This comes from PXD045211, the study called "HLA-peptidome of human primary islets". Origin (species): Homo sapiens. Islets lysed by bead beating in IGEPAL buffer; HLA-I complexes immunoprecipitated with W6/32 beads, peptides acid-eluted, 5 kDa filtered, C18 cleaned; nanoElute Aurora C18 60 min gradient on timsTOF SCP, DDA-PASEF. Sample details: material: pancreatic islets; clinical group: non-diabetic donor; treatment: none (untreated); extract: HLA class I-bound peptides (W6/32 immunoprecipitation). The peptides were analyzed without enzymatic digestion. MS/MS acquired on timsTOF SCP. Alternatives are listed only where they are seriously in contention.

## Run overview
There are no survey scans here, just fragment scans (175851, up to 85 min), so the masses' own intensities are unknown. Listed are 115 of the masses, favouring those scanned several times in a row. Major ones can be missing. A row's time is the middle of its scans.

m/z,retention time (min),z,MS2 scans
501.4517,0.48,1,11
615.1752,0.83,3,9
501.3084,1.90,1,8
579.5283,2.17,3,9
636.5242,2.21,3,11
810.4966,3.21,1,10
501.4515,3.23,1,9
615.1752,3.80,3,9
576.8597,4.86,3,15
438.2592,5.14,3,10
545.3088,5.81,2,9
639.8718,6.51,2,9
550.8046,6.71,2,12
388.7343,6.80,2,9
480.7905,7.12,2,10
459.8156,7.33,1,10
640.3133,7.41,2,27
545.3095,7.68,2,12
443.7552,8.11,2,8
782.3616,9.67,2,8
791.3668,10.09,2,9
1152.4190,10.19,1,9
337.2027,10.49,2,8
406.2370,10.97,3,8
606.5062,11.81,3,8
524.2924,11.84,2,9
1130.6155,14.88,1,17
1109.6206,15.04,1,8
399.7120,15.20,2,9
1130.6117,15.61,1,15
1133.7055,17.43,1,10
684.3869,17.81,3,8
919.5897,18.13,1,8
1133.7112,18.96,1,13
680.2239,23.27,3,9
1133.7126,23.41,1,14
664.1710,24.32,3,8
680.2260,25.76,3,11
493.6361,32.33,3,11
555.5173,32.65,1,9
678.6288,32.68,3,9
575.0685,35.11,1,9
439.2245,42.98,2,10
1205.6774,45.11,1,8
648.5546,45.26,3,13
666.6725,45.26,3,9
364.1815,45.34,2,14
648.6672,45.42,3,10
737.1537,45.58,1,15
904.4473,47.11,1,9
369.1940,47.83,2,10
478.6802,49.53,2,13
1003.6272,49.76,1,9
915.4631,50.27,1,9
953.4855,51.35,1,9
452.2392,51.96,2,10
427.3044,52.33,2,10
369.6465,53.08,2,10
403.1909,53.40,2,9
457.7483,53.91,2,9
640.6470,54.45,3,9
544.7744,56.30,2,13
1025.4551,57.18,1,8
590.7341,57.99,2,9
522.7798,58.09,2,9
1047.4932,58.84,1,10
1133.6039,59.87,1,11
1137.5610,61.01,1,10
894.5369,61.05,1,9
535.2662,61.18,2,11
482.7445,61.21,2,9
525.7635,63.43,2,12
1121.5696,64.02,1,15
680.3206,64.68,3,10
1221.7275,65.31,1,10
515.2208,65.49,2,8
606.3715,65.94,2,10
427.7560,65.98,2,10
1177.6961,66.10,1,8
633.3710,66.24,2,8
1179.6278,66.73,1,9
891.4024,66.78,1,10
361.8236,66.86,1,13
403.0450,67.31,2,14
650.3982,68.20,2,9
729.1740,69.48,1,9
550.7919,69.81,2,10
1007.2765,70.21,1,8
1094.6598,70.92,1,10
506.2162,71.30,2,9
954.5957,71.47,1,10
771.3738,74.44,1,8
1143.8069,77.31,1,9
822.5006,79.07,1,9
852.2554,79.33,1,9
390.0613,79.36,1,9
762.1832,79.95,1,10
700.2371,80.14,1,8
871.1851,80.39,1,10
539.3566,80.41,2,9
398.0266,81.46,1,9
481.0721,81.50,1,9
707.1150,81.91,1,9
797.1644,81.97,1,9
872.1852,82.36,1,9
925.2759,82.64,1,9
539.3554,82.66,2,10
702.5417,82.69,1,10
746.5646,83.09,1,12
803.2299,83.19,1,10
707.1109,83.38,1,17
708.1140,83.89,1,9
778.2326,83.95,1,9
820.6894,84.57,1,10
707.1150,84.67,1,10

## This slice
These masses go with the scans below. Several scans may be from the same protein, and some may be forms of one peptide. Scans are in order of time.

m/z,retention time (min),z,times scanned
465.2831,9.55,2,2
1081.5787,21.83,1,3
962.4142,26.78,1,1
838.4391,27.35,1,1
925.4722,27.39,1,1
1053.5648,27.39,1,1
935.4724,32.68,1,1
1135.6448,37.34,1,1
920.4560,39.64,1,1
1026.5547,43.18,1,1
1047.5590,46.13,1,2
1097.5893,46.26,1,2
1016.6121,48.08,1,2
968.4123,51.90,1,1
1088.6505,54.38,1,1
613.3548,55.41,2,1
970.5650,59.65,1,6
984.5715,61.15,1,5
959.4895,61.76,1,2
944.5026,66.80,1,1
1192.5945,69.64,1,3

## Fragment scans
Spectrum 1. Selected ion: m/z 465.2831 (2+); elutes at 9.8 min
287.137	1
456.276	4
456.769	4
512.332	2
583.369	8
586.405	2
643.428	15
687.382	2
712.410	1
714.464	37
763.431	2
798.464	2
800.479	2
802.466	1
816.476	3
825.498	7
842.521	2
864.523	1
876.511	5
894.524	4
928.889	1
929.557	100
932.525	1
Possible peptides:
1) SQAGARVKI (confidence 90%)
2) SQAKVQRI (confidence 10%)
The evidence is split between these peptides.
Peak assignments (best match):
287.137,b3
456.276,precursor-H2O(2+)
456.769,precursor-NH3(2+)
586.405,y5
643.428,y6
714.464,y7
798.464,b8
825.498,y8-NH3
842.521,y8
929.557,precursor

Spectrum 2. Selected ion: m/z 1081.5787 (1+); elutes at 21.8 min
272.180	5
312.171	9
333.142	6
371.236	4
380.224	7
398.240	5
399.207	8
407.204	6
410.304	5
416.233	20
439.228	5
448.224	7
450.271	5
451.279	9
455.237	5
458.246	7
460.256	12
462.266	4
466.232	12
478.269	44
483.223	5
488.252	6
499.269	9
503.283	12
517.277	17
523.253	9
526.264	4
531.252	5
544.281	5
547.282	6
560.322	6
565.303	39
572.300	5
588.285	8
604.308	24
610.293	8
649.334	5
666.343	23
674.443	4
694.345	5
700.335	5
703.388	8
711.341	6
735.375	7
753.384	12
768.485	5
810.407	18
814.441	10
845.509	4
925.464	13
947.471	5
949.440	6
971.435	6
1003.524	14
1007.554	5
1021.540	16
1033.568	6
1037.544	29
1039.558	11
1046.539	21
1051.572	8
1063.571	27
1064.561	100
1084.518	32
Possible peptides:
1) SYKVSTSGPR (confidence 99%)
Peak assignments:
272.180,y2
333.142,STSG internal
416.233,y4
450.271,a4
478.269,b4
499.269,y5-H2O
517.277,y5
547.282,b5-H2O
565.303,b5
604.308,y6
649.334,b6-NH3
666.343,b6
703.388,y7
735.375,b7-H2O
753.384,b7
810.407,b8
814.441,y8-NH3
1063.571,precursor-H2O
1064.561,precursor-NH3

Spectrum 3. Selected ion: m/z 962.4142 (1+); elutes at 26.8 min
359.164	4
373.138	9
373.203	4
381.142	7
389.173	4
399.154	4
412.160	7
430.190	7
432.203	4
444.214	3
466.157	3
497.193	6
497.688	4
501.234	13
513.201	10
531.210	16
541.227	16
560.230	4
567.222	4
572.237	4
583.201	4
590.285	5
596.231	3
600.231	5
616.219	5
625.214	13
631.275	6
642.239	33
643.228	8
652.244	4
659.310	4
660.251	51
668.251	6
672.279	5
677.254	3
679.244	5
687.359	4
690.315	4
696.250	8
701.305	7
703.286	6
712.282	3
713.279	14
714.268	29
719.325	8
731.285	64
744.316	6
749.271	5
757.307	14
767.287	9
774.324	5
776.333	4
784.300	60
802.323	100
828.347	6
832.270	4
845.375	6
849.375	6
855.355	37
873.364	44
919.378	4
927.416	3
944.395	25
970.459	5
Possible peptides:
1) NEEGTEAAAA (confidence 99%)
Peak assignments:
359.164,GTEA internal
373.138,b3
432.203,y5
513.201,b5-H2O
531.210,b5
590.285,y7
642.239,b6-H2O
643.228,b6-NH3
660.251,b6
701.305,y8-H2O
703.286,a7
713.279,b7-H2O
714.268,b7-NH3
719.325,y8
731.285,b7
774.324,a8
784.300,b8-H2O
802.323,b8
845.375,a9
855.355,b9-H2O
873.364,b9
944.395,precursor-H2O

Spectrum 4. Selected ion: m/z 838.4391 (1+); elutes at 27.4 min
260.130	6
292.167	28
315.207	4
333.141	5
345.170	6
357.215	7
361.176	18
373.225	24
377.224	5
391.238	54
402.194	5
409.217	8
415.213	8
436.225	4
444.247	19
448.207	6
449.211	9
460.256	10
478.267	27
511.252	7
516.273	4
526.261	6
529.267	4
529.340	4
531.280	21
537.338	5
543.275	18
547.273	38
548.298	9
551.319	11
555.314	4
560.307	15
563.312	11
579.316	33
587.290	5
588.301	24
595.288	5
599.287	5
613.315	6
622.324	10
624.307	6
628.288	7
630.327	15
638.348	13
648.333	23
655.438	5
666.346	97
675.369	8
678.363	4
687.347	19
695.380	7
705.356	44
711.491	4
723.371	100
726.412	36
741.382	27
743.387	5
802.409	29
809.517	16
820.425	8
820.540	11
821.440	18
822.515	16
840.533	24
Possible peptides:
1) YKVSTSGP (confidence 99%)
Peak assignments:
260.130,y3
292.167,b2
315.207,KVS internal
333.141,STSG internal
361.176,y4
391.238,b3
448.207,y5
460.256,b4-H2O
478.267,b4
529.267,y6-H2O
547.273,y6
551.319,a5
579.316,b5
638.348,a6
648.333,b6-H2O
666.346,b6
675.369,y7
695.380,a7
705.356,b7-H2O
723.371,b7
820.425,precursor-H2O

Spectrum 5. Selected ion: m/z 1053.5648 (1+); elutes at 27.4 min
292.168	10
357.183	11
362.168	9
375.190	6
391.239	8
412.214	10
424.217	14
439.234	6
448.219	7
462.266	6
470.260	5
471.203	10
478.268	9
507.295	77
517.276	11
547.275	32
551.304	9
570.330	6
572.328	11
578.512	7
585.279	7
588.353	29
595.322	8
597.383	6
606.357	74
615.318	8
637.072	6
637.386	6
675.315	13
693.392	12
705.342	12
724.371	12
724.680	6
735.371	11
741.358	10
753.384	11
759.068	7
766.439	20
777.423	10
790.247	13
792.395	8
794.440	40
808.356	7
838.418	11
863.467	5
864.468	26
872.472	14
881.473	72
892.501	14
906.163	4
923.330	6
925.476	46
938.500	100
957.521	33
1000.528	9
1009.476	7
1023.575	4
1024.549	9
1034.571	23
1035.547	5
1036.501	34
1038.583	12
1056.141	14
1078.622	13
Compared with scan 4, the neutral mass is about 215.13 Da heavier. The peaks in common include that scan's y6. Shifted by that mass: scan 4's b2 to 507.295 (b4 here), b3 to 606.357 (b5 here), b4 to 693.392 (b6 here), b5 to 794.440 (b7 here), b6 to 881.473 (b8 here).
Possible peptides:
1) KSYKVSTSGP (confidence 98%)
Peak assignments:
292.168,YK internal
375.190,VSTS internal
391.239,YKV internal
478.268,SYKV internal
507.295,b4
547.275,y6
588.353,b5-H2O
606.357,b5
693.392,b6
766.439,a7
777.423,b7-NH3
794.440,b7
838.418,y8
863.467,b8-H2O
864.468,b8-NH3
881.473,b8
925.476,y9
938.500,b9
1035.547,precursor-H2O

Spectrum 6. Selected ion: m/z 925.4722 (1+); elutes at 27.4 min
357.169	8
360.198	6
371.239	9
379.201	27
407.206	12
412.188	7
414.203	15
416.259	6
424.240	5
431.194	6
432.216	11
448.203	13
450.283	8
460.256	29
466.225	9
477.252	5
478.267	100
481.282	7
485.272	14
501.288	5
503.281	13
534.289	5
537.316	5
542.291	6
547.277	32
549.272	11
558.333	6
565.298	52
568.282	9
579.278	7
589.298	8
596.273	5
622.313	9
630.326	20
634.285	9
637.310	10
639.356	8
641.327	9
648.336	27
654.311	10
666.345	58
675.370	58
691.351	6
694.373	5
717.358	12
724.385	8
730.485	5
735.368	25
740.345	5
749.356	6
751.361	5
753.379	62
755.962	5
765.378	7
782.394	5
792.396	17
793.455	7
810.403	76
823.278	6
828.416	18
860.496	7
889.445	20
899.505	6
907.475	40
Relative to scan 4, the neutral mass is about 87.03 Da heavier. Shared peaks include scan 4's y5, y6 and y7. Moved by the same mass: that scan's b2 to 379.201 (b3 here), b3 to 478.267 (b4 here), b4 to 565.298 (b5 here), b5 to 666.345 (b6 here), b6 to 753.379 (b7 here).
Possible peptides:
1) SYKVSTSGP (confidence 99%)
Peak assignments:
379.201,b3
448.203,y5
460.256,b4-H2O
478.267,b4
547.277,y6
565.298,b5
648.336,b6-H2O
666.345,b6
675.370,y7
735.368,b7-H2O
753.379,b7
792.396,b8-H2O
810.403,b8

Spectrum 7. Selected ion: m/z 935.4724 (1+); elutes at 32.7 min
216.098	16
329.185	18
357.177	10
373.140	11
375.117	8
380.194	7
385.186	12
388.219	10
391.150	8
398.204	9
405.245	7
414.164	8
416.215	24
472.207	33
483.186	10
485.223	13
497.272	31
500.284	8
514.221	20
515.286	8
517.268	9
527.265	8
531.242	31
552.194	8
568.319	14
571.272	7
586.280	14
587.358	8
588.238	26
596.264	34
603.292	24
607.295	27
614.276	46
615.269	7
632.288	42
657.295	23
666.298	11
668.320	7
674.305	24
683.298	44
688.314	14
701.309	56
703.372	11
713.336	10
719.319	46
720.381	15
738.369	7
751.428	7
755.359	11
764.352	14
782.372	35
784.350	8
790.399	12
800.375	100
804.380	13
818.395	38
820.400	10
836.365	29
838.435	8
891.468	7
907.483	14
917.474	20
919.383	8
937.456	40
Possible peptides:
1) SQISDTSVV (confidence 99%)
Peak assignments:
216.098,b2
329.185,b3
388.219,a4
391.150,SDTS internal
398.204,b4-H2O
416.215,b4
514.221,b5-NH3
531.242,b5
607.295,y6
614.276,b6-H2O
615.269,b6-NH3
632.288,b6
701.309,b7-H2O
719.319,b7
720.381,y7
790.399,a8
800.375,b8-H2O
818.395,b8
917.474,precursor-H2O

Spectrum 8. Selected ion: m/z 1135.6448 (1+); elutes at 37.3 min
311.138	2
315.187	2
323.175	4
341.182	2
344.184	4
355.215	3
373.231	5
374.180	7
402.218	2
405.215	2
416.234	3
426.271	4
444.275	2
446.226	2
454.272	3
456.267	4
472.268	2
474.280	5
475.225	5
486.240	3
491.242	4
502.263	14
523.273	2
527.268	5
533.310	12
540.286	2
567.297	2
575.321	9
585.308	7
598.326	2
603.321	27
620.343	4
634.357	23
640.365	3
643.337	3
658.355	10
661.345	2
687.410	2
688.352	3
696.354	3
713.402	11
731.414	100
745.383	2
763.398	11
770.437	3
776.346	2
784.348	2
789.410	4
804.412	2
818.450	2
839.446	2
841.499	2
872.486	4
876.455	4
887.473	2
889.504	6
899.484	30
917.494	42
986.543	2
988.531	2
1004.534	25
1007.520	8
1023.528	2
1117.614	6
Possible peptides:
1) KMLETKWSL (confidence 90%)
Peak assignments:
315.187,KW internal
344.184,LET internal
373.231,b3
374.180,MLE internal
402.218,KWS internal
405.215,y3
416.234,TKW internal
474.280,a4
475.225,MLET internal
502.263,b4
533.310,y4
575.321,a5
585.308,b5-H2O
603.321,b5
634.357,y5
713.402,b6-H2O
731.414,b6
745.383,y6-H2O
763.398,y6
889.504,a7
899.484,b7-H2O
917.494,b7
1004.534,b8
1007.520,y8
1117.614,precursor-H2O

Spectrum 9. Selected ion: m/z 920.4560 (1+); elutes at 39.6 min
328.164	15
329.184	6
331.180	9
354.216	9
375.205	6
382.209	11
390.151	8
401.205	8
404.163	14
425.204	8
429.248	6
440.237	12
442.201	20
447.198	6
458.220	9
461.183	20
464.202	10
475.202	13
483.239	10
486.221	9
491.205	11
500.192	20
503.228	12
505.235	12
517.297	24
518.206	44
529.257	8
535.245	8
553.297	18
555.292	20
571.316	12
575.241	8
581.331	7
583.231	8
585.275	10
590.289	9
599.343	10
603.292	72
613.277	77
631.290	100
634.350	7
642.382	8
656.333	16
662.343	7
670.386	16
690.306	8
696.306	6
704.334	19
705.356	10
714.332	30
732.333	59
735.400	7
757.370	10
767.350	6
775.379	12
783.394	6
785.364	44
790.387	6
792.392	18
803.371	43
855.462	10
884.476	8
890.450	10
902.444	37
Possible peptides:
1) GASGMGGITAV (confidence 99%)
Peak assignments:
329.184,GGIT internal
404.163,b5
461.183,b6
500.192,b7-H2O
517.297,y6
518.206,b7
603.292,a8
613.277,b8-H2O
631.290,b8
704.334,a9
705.356,y8
714.332,b9-H2O
732.333,b9
775.379,a10
785.364,b10-H2O
792.392,y9
803.371,b10
902.444,precursor-H2O

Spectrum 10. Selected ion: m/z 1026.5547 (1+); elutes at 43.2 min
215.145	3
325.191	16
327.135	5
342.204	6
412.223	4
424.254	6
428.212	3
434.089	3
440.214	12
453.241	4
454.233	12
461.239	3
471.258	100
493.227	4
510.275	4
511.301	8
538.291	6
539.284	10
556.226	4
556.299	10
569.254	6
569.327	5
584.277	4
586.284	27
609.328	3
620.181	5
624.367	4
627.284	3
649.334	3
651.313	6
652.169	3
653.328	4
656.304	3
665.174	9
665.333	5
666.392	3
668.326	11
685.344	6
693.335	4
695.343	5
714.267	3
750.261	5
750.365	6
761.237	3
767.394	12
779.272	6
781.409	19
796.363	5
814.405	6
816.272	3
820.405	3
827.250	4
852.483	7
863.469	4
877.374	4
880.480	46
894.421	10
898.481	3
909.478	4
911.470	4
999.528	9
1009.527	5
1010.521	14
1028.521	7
Possible peptides:
1) VLEVDPNIQ (confidence 99%)
Peak assignments:
325.191,PNI internal
327.135,DPN internal
342.204,b3
440.214,DPNI internal
453.241,y4-H2O
454.233,y4-NH3
471.258,y4
538.291,b5-H2O
556.299,b5
569.254,y5-NH3
586.284,y5
668.326,y6-NH3
750.365,b7-NH3
767.394,b7
814.405,y7
852.483,a8
880.480,b8
909.478,y8-H2O
1009.527,precursor-NH3

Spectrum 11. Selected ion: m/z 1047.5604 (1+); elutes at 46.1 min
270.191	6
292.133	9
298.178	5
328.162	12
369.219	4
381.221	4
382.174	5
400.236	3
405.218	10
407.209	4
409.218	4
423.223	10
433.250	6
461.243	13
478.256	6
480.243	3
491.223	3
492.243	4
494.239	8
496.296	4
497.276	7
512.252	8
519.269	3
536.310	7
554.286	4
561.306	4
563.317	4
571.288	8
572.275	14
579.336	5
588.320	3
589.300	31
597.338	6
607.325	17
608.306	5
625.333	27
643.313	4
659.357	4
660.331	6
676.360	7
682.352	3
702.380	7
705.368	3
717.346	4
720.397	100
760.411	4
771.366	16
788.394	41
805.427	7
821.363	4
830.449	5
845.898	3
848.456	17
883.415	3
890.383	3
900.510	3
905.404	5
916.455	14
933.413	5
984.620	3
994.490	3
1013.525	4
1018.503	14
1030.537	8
Possible peptides:
1) AQQPSLYQI (confidence 99%)
Peak assignments:
292.133,YQ internal
298.178,PSL internal
328.162,b3
405.218,y3-H2O
407.209,b4-H2O
423.223,y3
461.243,PSLY internal
492.243,SLYQ internal
494.239,b5-H2O
512.252,b5
536.310,y4
589.300,PSLYQ internal
597.338,a6
607.325,b6-H2O
608.306,b6-NH3
625.333,b6
702.380,y6-H2O
720.397,y6
760.411,a7
771.366,b7-NH3
788.394,b7
830.449,y7-H2O
848.456,y7
916.455,b8
1030.537,precursor-NH3

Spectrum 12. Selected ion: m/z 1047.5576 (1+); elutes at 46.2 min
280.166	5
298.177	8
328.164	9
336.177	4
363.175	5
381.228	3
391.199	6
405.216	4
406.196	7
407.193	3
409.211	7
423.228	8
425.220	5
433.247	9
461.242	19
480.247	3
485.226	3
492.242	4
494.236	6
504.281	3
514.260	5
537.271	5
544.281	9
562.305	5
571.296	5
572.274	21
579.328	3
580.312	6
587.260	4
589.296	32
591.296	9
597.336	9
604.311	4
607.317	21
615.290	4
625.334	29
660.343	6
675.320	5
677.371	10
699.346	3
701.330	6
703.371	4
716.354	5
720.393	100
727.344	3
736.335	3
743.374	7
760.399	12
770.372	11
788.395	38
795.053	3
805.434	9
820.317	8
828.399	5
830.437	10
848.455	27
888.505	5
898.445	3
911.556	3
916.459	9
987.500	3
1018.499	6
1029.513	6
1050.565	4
Same precursor as scan 11 and at about the same time. Recurring here: scan 11's b3, b6, b7, b8, y3, y6 and y7.
Possible peptides:
1) AQQPSLYQI (confidence 99%)
Peak assignments:
280.166,PSL-H2O internal
298.177,PSL internal
328.164,b3
405.216,y3-H2O
423.228,y3
425.220,b4
461.242,PSLY internal
492.242,SLYQ internal
494.236,b5-H2O
589.296,PSLYQ internal
597.336,a6
607.317,b6-H2O
625.334,b6
703.371,y6-NH3
720.393,y6
760.399,a7
788.395,b7
830.437,y7-H2O
848.455,y7
898.445,b8-H2O
916.459,b8

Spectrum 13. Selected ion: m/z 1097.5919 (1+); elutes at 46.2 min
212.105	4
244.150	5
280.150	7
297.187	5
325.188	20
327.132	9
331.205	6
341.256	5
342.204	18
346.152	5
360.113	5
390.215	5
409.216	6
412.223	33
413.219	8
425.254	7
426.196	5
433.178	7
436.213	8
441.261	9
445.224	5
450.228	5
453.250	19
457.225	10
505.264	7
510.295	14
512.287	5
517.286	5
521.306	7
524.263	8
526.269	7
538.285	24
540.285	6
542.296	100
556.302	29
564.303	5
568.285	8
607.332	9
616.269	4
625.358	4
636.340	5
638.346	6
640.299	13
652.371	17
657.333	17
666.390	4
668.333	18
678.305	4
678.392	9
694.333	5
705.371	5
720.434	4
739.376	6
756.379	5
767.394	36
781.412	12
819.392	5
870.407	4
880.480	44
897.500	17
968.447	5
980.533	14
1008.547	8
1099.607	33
Compared with scan 10, the neutral mass is about 71.04 Da heavier. Recurring here: scan 10's b3, b5, b7 and b8. Shifted by that mass: that scan's y4 to 542.296 (y5 here), y5 to 657.333 (y6 here).
Possible peptides:
1) VLEVDPNIQA (confidence 99%)
Peak assignments:
212.105,PN internal
325.188,PNI internal
327.132,DPN internal
331.205,y3
342.204,b3
426.196,VDPN internal
441.261,b4
453.250,PNIQ internal
457.225,LEVD internal
538.285,b5-H2O
542.296,y5
556.302,b5
640.299,y6-NH3
657.333,y6
739.376,y7-NH3
756.379,y7
767.394,b7
880.480,b8
980.533,y9-H2O
1008.547,b9

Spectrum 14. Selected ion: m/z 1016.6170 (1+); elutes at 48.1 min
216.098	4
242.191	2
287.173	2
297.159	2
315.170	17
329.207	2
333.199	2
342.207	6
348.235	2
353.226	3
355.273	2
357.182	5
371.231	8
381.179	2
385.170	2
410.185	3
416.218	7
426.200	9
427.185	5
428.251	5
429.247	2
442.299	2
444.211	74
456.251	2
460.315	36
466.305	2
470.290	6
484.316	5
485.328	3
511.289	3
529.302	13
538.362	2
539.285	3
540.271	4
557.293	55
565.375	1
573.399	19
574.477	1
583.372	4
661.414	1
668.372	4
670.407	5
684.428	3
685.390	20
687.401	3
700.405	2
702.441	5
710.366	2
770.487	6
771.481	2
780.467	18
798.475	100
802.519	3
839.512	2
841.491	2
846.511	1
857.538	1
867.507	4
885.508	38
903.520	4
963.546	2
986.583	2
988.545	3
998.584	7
Possible peptides:
1) SQVEIKLSL (confidence 99%)
Peak assignments:
216.098,b2
242.191,IK internal
287.173,a3
315.170,b3
342.207,VEI internal
355.273,IKL internal
357.182,QVE internal
371.231,EIK internal
416.218,a4
426.200,b4-H2O
427.185,b4-NH3
442.299,y4-H2O
444.211,b4
460.315,y4
484.316,EIKL internal
485.328,EIKL internal M+1
529.302,a5
539.285,b5-H2O
540.271,b5-NH3
557.293,b5
573.399,y5
684.428,y6-H2O
685.390,b6
702.441,y6
770.487,a7
771.481,a7 M+1
780.467,b7-H2O
798.475,b7
885.508,b8
998.584,precursor-H2O

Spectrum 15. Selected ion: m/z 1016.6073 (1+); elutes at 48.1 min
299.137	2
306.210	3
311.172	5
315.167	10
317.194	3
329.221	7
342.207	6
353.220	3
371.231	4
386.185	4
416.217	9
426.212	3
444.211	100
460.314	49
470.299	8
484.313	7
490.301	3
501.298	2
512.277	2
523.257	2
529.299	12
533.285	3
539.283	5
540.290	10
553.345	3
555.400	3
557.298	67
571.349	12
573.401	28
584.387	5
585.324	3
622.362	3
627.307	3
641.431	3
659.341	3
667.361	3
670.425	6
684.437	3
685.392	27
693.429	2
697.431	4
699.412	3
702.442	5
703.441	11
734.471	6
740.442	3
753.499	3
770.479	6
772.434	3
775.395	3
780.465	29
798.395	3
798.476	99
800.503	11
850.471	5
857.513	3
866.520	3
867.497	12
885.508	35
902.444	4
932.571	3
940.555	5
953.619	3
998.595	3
The same precursor as scan 14 and at about the same time. Recurring here: that scan's b4, b5, b6, b7, b8, y4, y5 and y6.
Possible peptides:
1) SQVEIKLSL (confidence 99%)
Peak assignments:
315.167,b3
329.221,KLS internal
342.207,VEI internal
353.220,EIK-H2O internal
371.231,EIK internal
416.217,a4
444.211,b4
460.314,y4
470.299,VEIK internal
484.313,EIKL internal
529.299,a5
539.283,b5-H2O
557.298,b5
573.401,y5
684.437,y6-H2O
685.392,b6
702.442,y6
770.479,a7
780.465,b7-H2O
798.476,b7
857.513,a8
867.497,b8-H2O
885.508,b8
998.595,precursor-H2O

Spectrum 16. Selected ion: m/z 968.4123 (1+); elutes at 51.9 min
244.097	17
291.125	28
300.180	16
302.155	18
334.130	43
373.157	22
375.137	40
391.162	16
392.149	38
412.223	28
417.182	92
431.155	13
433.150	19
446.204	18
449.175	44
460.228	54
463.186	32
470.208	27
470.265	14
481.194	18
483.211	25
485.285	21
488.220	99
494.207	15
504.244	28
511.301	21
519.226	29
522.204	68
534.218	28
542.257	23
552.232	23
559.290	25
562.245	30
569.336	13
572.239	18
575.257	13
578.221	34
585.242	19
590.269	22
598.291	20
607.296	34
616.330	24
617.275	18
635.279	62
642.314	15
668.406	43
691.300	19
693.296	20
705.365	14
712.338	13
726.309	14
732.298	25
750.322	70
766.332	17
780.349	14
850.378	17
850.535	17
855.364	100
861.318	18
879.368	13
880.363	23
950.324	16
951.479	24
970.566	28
Possible peptides:
1) GMIDAFDEA (confidence 99%)
Peak assignments:
302.155,b3
334.130,y3
392.149,FDE internal
417.182,b4
449.175,DAFD internal
460.228,a5
463.186,y4-H2O
470.208,b5-H2O
481.194,y4
488.220,b5
534.218,y5-H2O
552.232,y5
607.296,a6
617.275,b6-H2O
635.279,b6
732.298,b7-H2O
750.322,b7
780.349,y7
879.368,b8

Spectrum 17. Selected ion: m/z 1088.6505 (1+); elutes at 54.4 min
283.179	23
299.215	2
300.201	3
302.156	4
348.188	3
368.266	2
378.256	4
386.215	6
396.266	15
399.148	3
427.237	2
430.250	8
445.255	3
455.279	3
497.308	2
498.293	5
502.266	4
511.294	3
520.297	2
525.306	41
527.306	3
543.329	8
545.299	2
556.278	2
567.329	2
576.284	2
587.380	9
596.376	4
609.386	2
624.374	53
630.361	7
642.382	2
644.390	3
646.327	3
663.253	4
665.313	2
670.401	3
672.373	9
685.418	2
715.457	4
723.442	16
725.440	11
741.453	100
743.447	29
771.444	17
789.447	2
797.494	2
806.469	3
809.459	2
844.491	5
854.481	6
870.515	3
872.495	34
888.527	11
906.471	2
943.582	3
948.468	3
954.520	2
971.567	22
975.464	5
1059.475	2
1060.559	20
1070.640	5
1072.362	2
Possible peptides:
1) SLFPGKLEVV (confidence 99%)
Peak assignments:
283.179,PGK internal
302.156,FPG internal
348.188,b3
396.266,PGKL internal
430.250,FPGK internal
445.255,b4
502.266,b5
525.306,PGKLE internal
587.380,y5
624.374,PGKLEV internal
630.361,b6
644.390,y6
715.457,a7
723.442,y7-H2O
725.440,b7-H2O
741.453,y7
743.447,b7
844.491,a8
854.481,b8-H2O
870.515,y8-H2O
872.495,b8
888.527,y8
954.520,b9-NH3
971.567,b9
1070.640,precursor-H2O

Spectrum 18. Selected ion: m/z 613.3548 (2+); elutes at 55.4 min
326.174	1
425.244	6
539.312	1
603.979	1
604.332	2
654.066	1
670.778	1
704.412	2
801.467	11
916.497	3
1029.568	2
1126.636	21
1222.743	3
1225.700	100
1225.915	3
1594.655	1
Possible peptides:
1) VPLDPALMRTL (confidence 99%)
Peak assignments:
326.174,PLD internal
425.244,b4
704.412,y6
801.467,y7
916.497,y8
1029.568,y9
1126.636,y10
1225.700,precursor

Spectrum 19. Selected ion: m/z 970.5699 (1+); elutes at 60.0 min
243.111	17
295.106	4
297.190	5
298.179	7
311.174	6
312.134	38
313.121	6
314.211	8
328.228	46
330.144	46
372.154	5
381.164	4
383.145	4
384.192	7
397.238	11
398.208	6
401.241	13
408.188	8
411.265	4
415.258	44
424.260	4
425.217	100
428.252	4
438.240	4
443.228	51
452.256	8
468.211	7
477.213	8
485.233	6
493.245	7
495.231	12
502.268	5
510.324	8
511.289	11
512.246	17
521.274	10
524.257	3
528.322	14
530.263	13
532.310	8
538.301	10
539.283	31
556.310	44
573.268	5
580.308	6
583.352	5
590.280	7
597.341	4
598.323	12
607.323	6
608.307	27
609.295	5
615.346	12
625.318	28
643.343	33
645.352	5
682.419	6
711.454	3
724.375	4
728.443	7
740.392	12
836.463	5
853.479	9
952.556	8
Possible peptides:
1) NQSLLSPLV (confidence 99%)
Peak assignments:
243.111,b2
298.179,LSP internal
314.211,SLL internal
328.228,y3
330.144,b3
397.238,y4-H2O
401.241,SLLS internal
411.265,LLSP internal
415.258,y4
425.217,b4-H2O
443.228,b4
510.324,y5-H2O
528.322,y5
538.301,b5-H2O
539.283,b5-NH3
556.310,b5
615.346,a6
625.318,b6-H2O
643.343,b6
728.443,y7
740.392,b7
836.463,b8-NH3
853.479,b8
952.556,precursor-H2O

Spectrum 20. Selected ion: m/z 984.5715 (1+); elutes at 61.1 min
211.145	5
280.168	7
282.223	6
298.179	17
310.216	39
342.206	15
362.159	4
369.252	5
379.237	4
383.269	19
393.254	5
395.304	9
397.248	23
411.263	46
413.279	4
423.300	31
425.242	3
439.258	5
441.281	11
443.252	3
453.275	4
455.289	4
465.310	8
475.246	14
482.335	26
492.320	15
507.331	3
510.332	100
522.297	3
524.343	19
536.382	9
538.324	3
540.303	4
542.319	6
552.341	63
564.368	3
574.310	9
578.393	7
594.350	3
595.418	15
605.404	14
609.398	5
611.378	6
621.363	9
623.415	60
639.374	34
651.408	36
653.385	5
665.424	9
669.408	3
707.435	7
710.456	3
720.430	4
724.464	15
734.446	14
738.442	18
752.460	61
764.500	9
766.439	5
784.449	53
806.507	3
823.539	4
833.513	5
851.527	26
Possible peptides:
1) LSPLVLEVD (confidence 99%)
Peak assignments:
211.145,PL internal
298.179,b3
310.216,PLV internal
342.206,VLE internal
362.159,y3
383.269,a4
393.254,b4-H2O
397.248,SPLV internal
411.263,b4
423.300,PLVL internal
455.289,LVLE internal
475.246,y4
482.335,a5
492.320,b5-H2O
510.332,b5
552.341,PLVLE internal
574.310,y5
595.418,a6
605.404,b6-H2O
623.415,b6
651.408,PLVLEV internal
724.464,a7
734.446,b7-H2O
752.460,b7
766.439,y7-H2O
784.449,y7
823.539,a8
833.513,b8-H2O
851.527,b8

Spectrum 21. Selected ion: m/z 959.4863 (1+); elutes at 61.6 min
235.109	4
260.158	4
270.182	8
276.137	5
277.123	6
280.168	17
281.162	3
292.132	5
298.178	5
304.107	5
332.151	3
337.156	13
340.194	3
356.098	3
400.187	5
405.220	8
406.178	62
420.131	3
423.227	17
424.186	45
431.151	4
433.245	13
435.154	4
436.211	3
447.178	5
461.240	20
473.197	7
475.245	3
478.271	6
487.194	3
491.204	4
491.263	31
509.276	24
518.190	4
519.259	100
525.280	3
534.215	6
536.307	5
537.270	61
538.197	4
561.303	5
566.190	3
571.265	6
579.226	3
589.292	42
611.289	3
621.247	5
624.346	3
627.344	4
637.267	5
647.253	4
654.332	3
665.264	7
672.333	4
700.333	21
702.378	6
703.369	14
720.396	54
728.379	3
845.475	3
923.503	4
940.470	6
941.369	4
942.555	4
Against scan 12, the neutral mass is about 88.07 Da lighter. Recurring here: that scan's y3 and y6. Shifted by that mass: that scan's b4 to 337.156 (b3 here), b6 to 537.270 (b5 here), b7 to 700.333 (b6 here).
Possible peptides:
1) (-17.03)-QQPSLYQI (confidence 99%)
Peak assignments:
260.158,y2
280.168,PSL-H2O internal
292.132,YQ internal
298.178,PSL internal
337.156,b3
405.220,y3-H2O
406.178,b4-H2O
423.227,y3
424.186,b4
461.240,PSLY internal
509.276,a5
519.259,b5-H2O
536.307,y4
537.270,b5
672.333,a6
700.333,b6
702.378,y6-H2O
703.369,y6-NH3
720.396,y6

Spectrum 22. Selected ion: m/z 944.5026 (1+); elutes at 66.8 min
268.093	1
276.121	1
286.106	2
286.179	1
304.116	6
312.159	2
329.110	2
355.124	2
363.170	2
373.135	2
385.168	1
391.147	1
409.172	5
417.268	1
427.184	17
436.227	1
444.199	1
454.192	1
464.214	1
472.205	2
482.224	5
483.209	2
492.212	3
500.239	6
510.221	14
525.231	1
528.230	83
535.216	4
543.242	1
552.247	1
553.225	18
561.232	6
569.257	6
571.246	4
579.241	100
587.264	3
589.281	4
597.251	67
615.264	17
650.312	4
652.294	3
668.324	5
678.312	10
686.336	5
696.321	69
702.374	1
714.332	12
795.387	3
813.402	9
Possible peptides:
1) (-17.03)-QISDTSVVL (confidence 99%)
Peak assignments:
286.106,SDT-H2O internal
286.179,SVV internal
304.116,SDT internal
312.159,b3
391.147,SDTS internal
409.172,b4-H2O
417.268,y4
427.184,b4
500.239,a5
510.221,b5-H2O
528.230,b5
587.264,a6
597.251,b6-H2O
615.264,b6
686.336,a7
696.321,b7-H2O
702.374,y7-H2O
714.332,b7
795.387,b8-H2O
813.402,b8

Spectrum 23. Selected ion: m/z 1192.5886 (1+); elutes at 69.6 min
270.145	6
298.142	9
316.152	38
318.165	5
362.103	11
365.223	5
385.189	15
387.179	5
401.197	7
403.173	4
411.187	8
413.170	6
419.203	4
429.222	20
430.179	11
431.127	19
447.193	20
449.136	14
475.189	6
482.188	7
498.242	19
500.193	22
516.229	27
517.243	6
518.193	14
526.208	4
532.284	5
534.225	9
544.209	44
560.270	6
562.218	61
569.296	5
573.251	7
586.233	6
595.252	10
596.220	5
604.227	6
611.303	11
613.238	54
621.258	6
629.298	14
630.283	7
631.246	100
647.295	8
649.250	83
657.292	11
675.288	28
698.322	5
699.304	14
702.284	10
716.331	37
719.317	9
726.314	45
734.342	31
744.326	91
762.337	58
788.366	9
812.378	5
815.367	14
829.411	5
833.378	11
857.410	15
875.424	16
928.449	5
Possible peptides:
1) SLDMDSIIAEV (confidence 99%)
Peak assignments:
316.152,b3
318.165,y3
362.103,DMD internal
419.203,a4
447.193,b4
449.136,DMDS internal
475.189,LDMD internal
534.225,a5
544.209,b5-H2O
562.218,b5
621.258,a6
631.246,b6-H2O
649.250,b6
734.342,a7
744.326,b7-H2O
762.337,b7
857.410,b8-H2O
875.424,b8
928.449,b9-H2O

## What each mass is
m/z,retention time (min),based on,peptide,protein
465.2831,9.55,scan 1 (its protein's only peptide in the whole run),SQAGARVKI,APOBEC3F (rests on one peptide)
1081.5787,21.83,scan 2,SYKVSTSGPR,KRT8 (or a close relative)
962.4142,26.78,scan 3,NEEGTEAAAA,SERPINB8 (or a close relative)
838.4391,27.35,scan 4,YKVSTSGP,KRT8 (or a close relative)
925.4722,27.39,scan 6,SYKVSTSGP,KRT8 (or a close relative)
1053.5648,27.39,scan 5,KSYKVSTSGP,KRT8 (or a close relative)
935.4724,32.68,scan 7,SQISDTSVV,KRT8 (or a close relative)
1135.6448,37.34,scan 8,KMLETKWSL,KRT8 (or a close relative)
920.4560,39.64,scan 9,GASGMGGITAV,KRT8 (or a close relative)
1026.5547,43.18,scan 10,VLEVDPNIQ,KRT8 (or a close relative)
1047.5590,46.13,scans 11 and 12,AQQPSLYQI,FLII
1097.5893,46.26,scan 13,VLEVDPNIQA,KRT8 (or a close relative)
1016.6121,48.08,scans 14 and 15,SQVEIKLSL,FLII
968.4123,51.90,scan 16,GMIDAFDEA,SERPINB8
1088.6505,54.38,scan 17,SLFPGKLEVV,FLII
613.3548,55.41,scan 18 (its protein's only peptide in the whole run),VPLDPALMRTL,NUBP2 (rests on one peptide)
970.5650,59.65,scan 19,NQSLLSPLV,KRT8 (or a close relative)
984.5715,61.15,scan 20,LSPLVLEVD,KRT8 (or a close relative)
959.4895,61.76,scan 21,(-17.03)-QQPSLYQI,FLII
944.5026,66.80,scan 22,(-17.03)-QISDTSVVL,KRT8 (or a close relative)
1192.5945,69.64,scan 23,SLDMDSIIAEV,KRT8 (or a close relative)

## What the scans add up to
- Scans 2, 4, 5, 6, 7, 8, 9, 10, 13, 19, 20, 22 and 23: 13 peptides of Keratin, type II cytoskeletal 8 (KRT8, P05787). These scans cover residues 8-18, 56-66, 69-86, 117-125, 237-246 and 253-263 of its 483 residues. 2 of the peptides could also come from a close relative.
- Scans 3 and 16: 2 peptides of Serpin B8 (SERPINB8, P50452). These scans cover residues 287-295 and 322-331 of its 374 residues. 1 of the peptides could also come from a close relative.
- Scans 11, 12, 14, 15, 17 and 21: 4 peptides of Protein flightless-1 homolog (FLII, Q13045). These scans cover residues 1010-1019, 1051-1059 and 1213-1221 of its 1269 residues.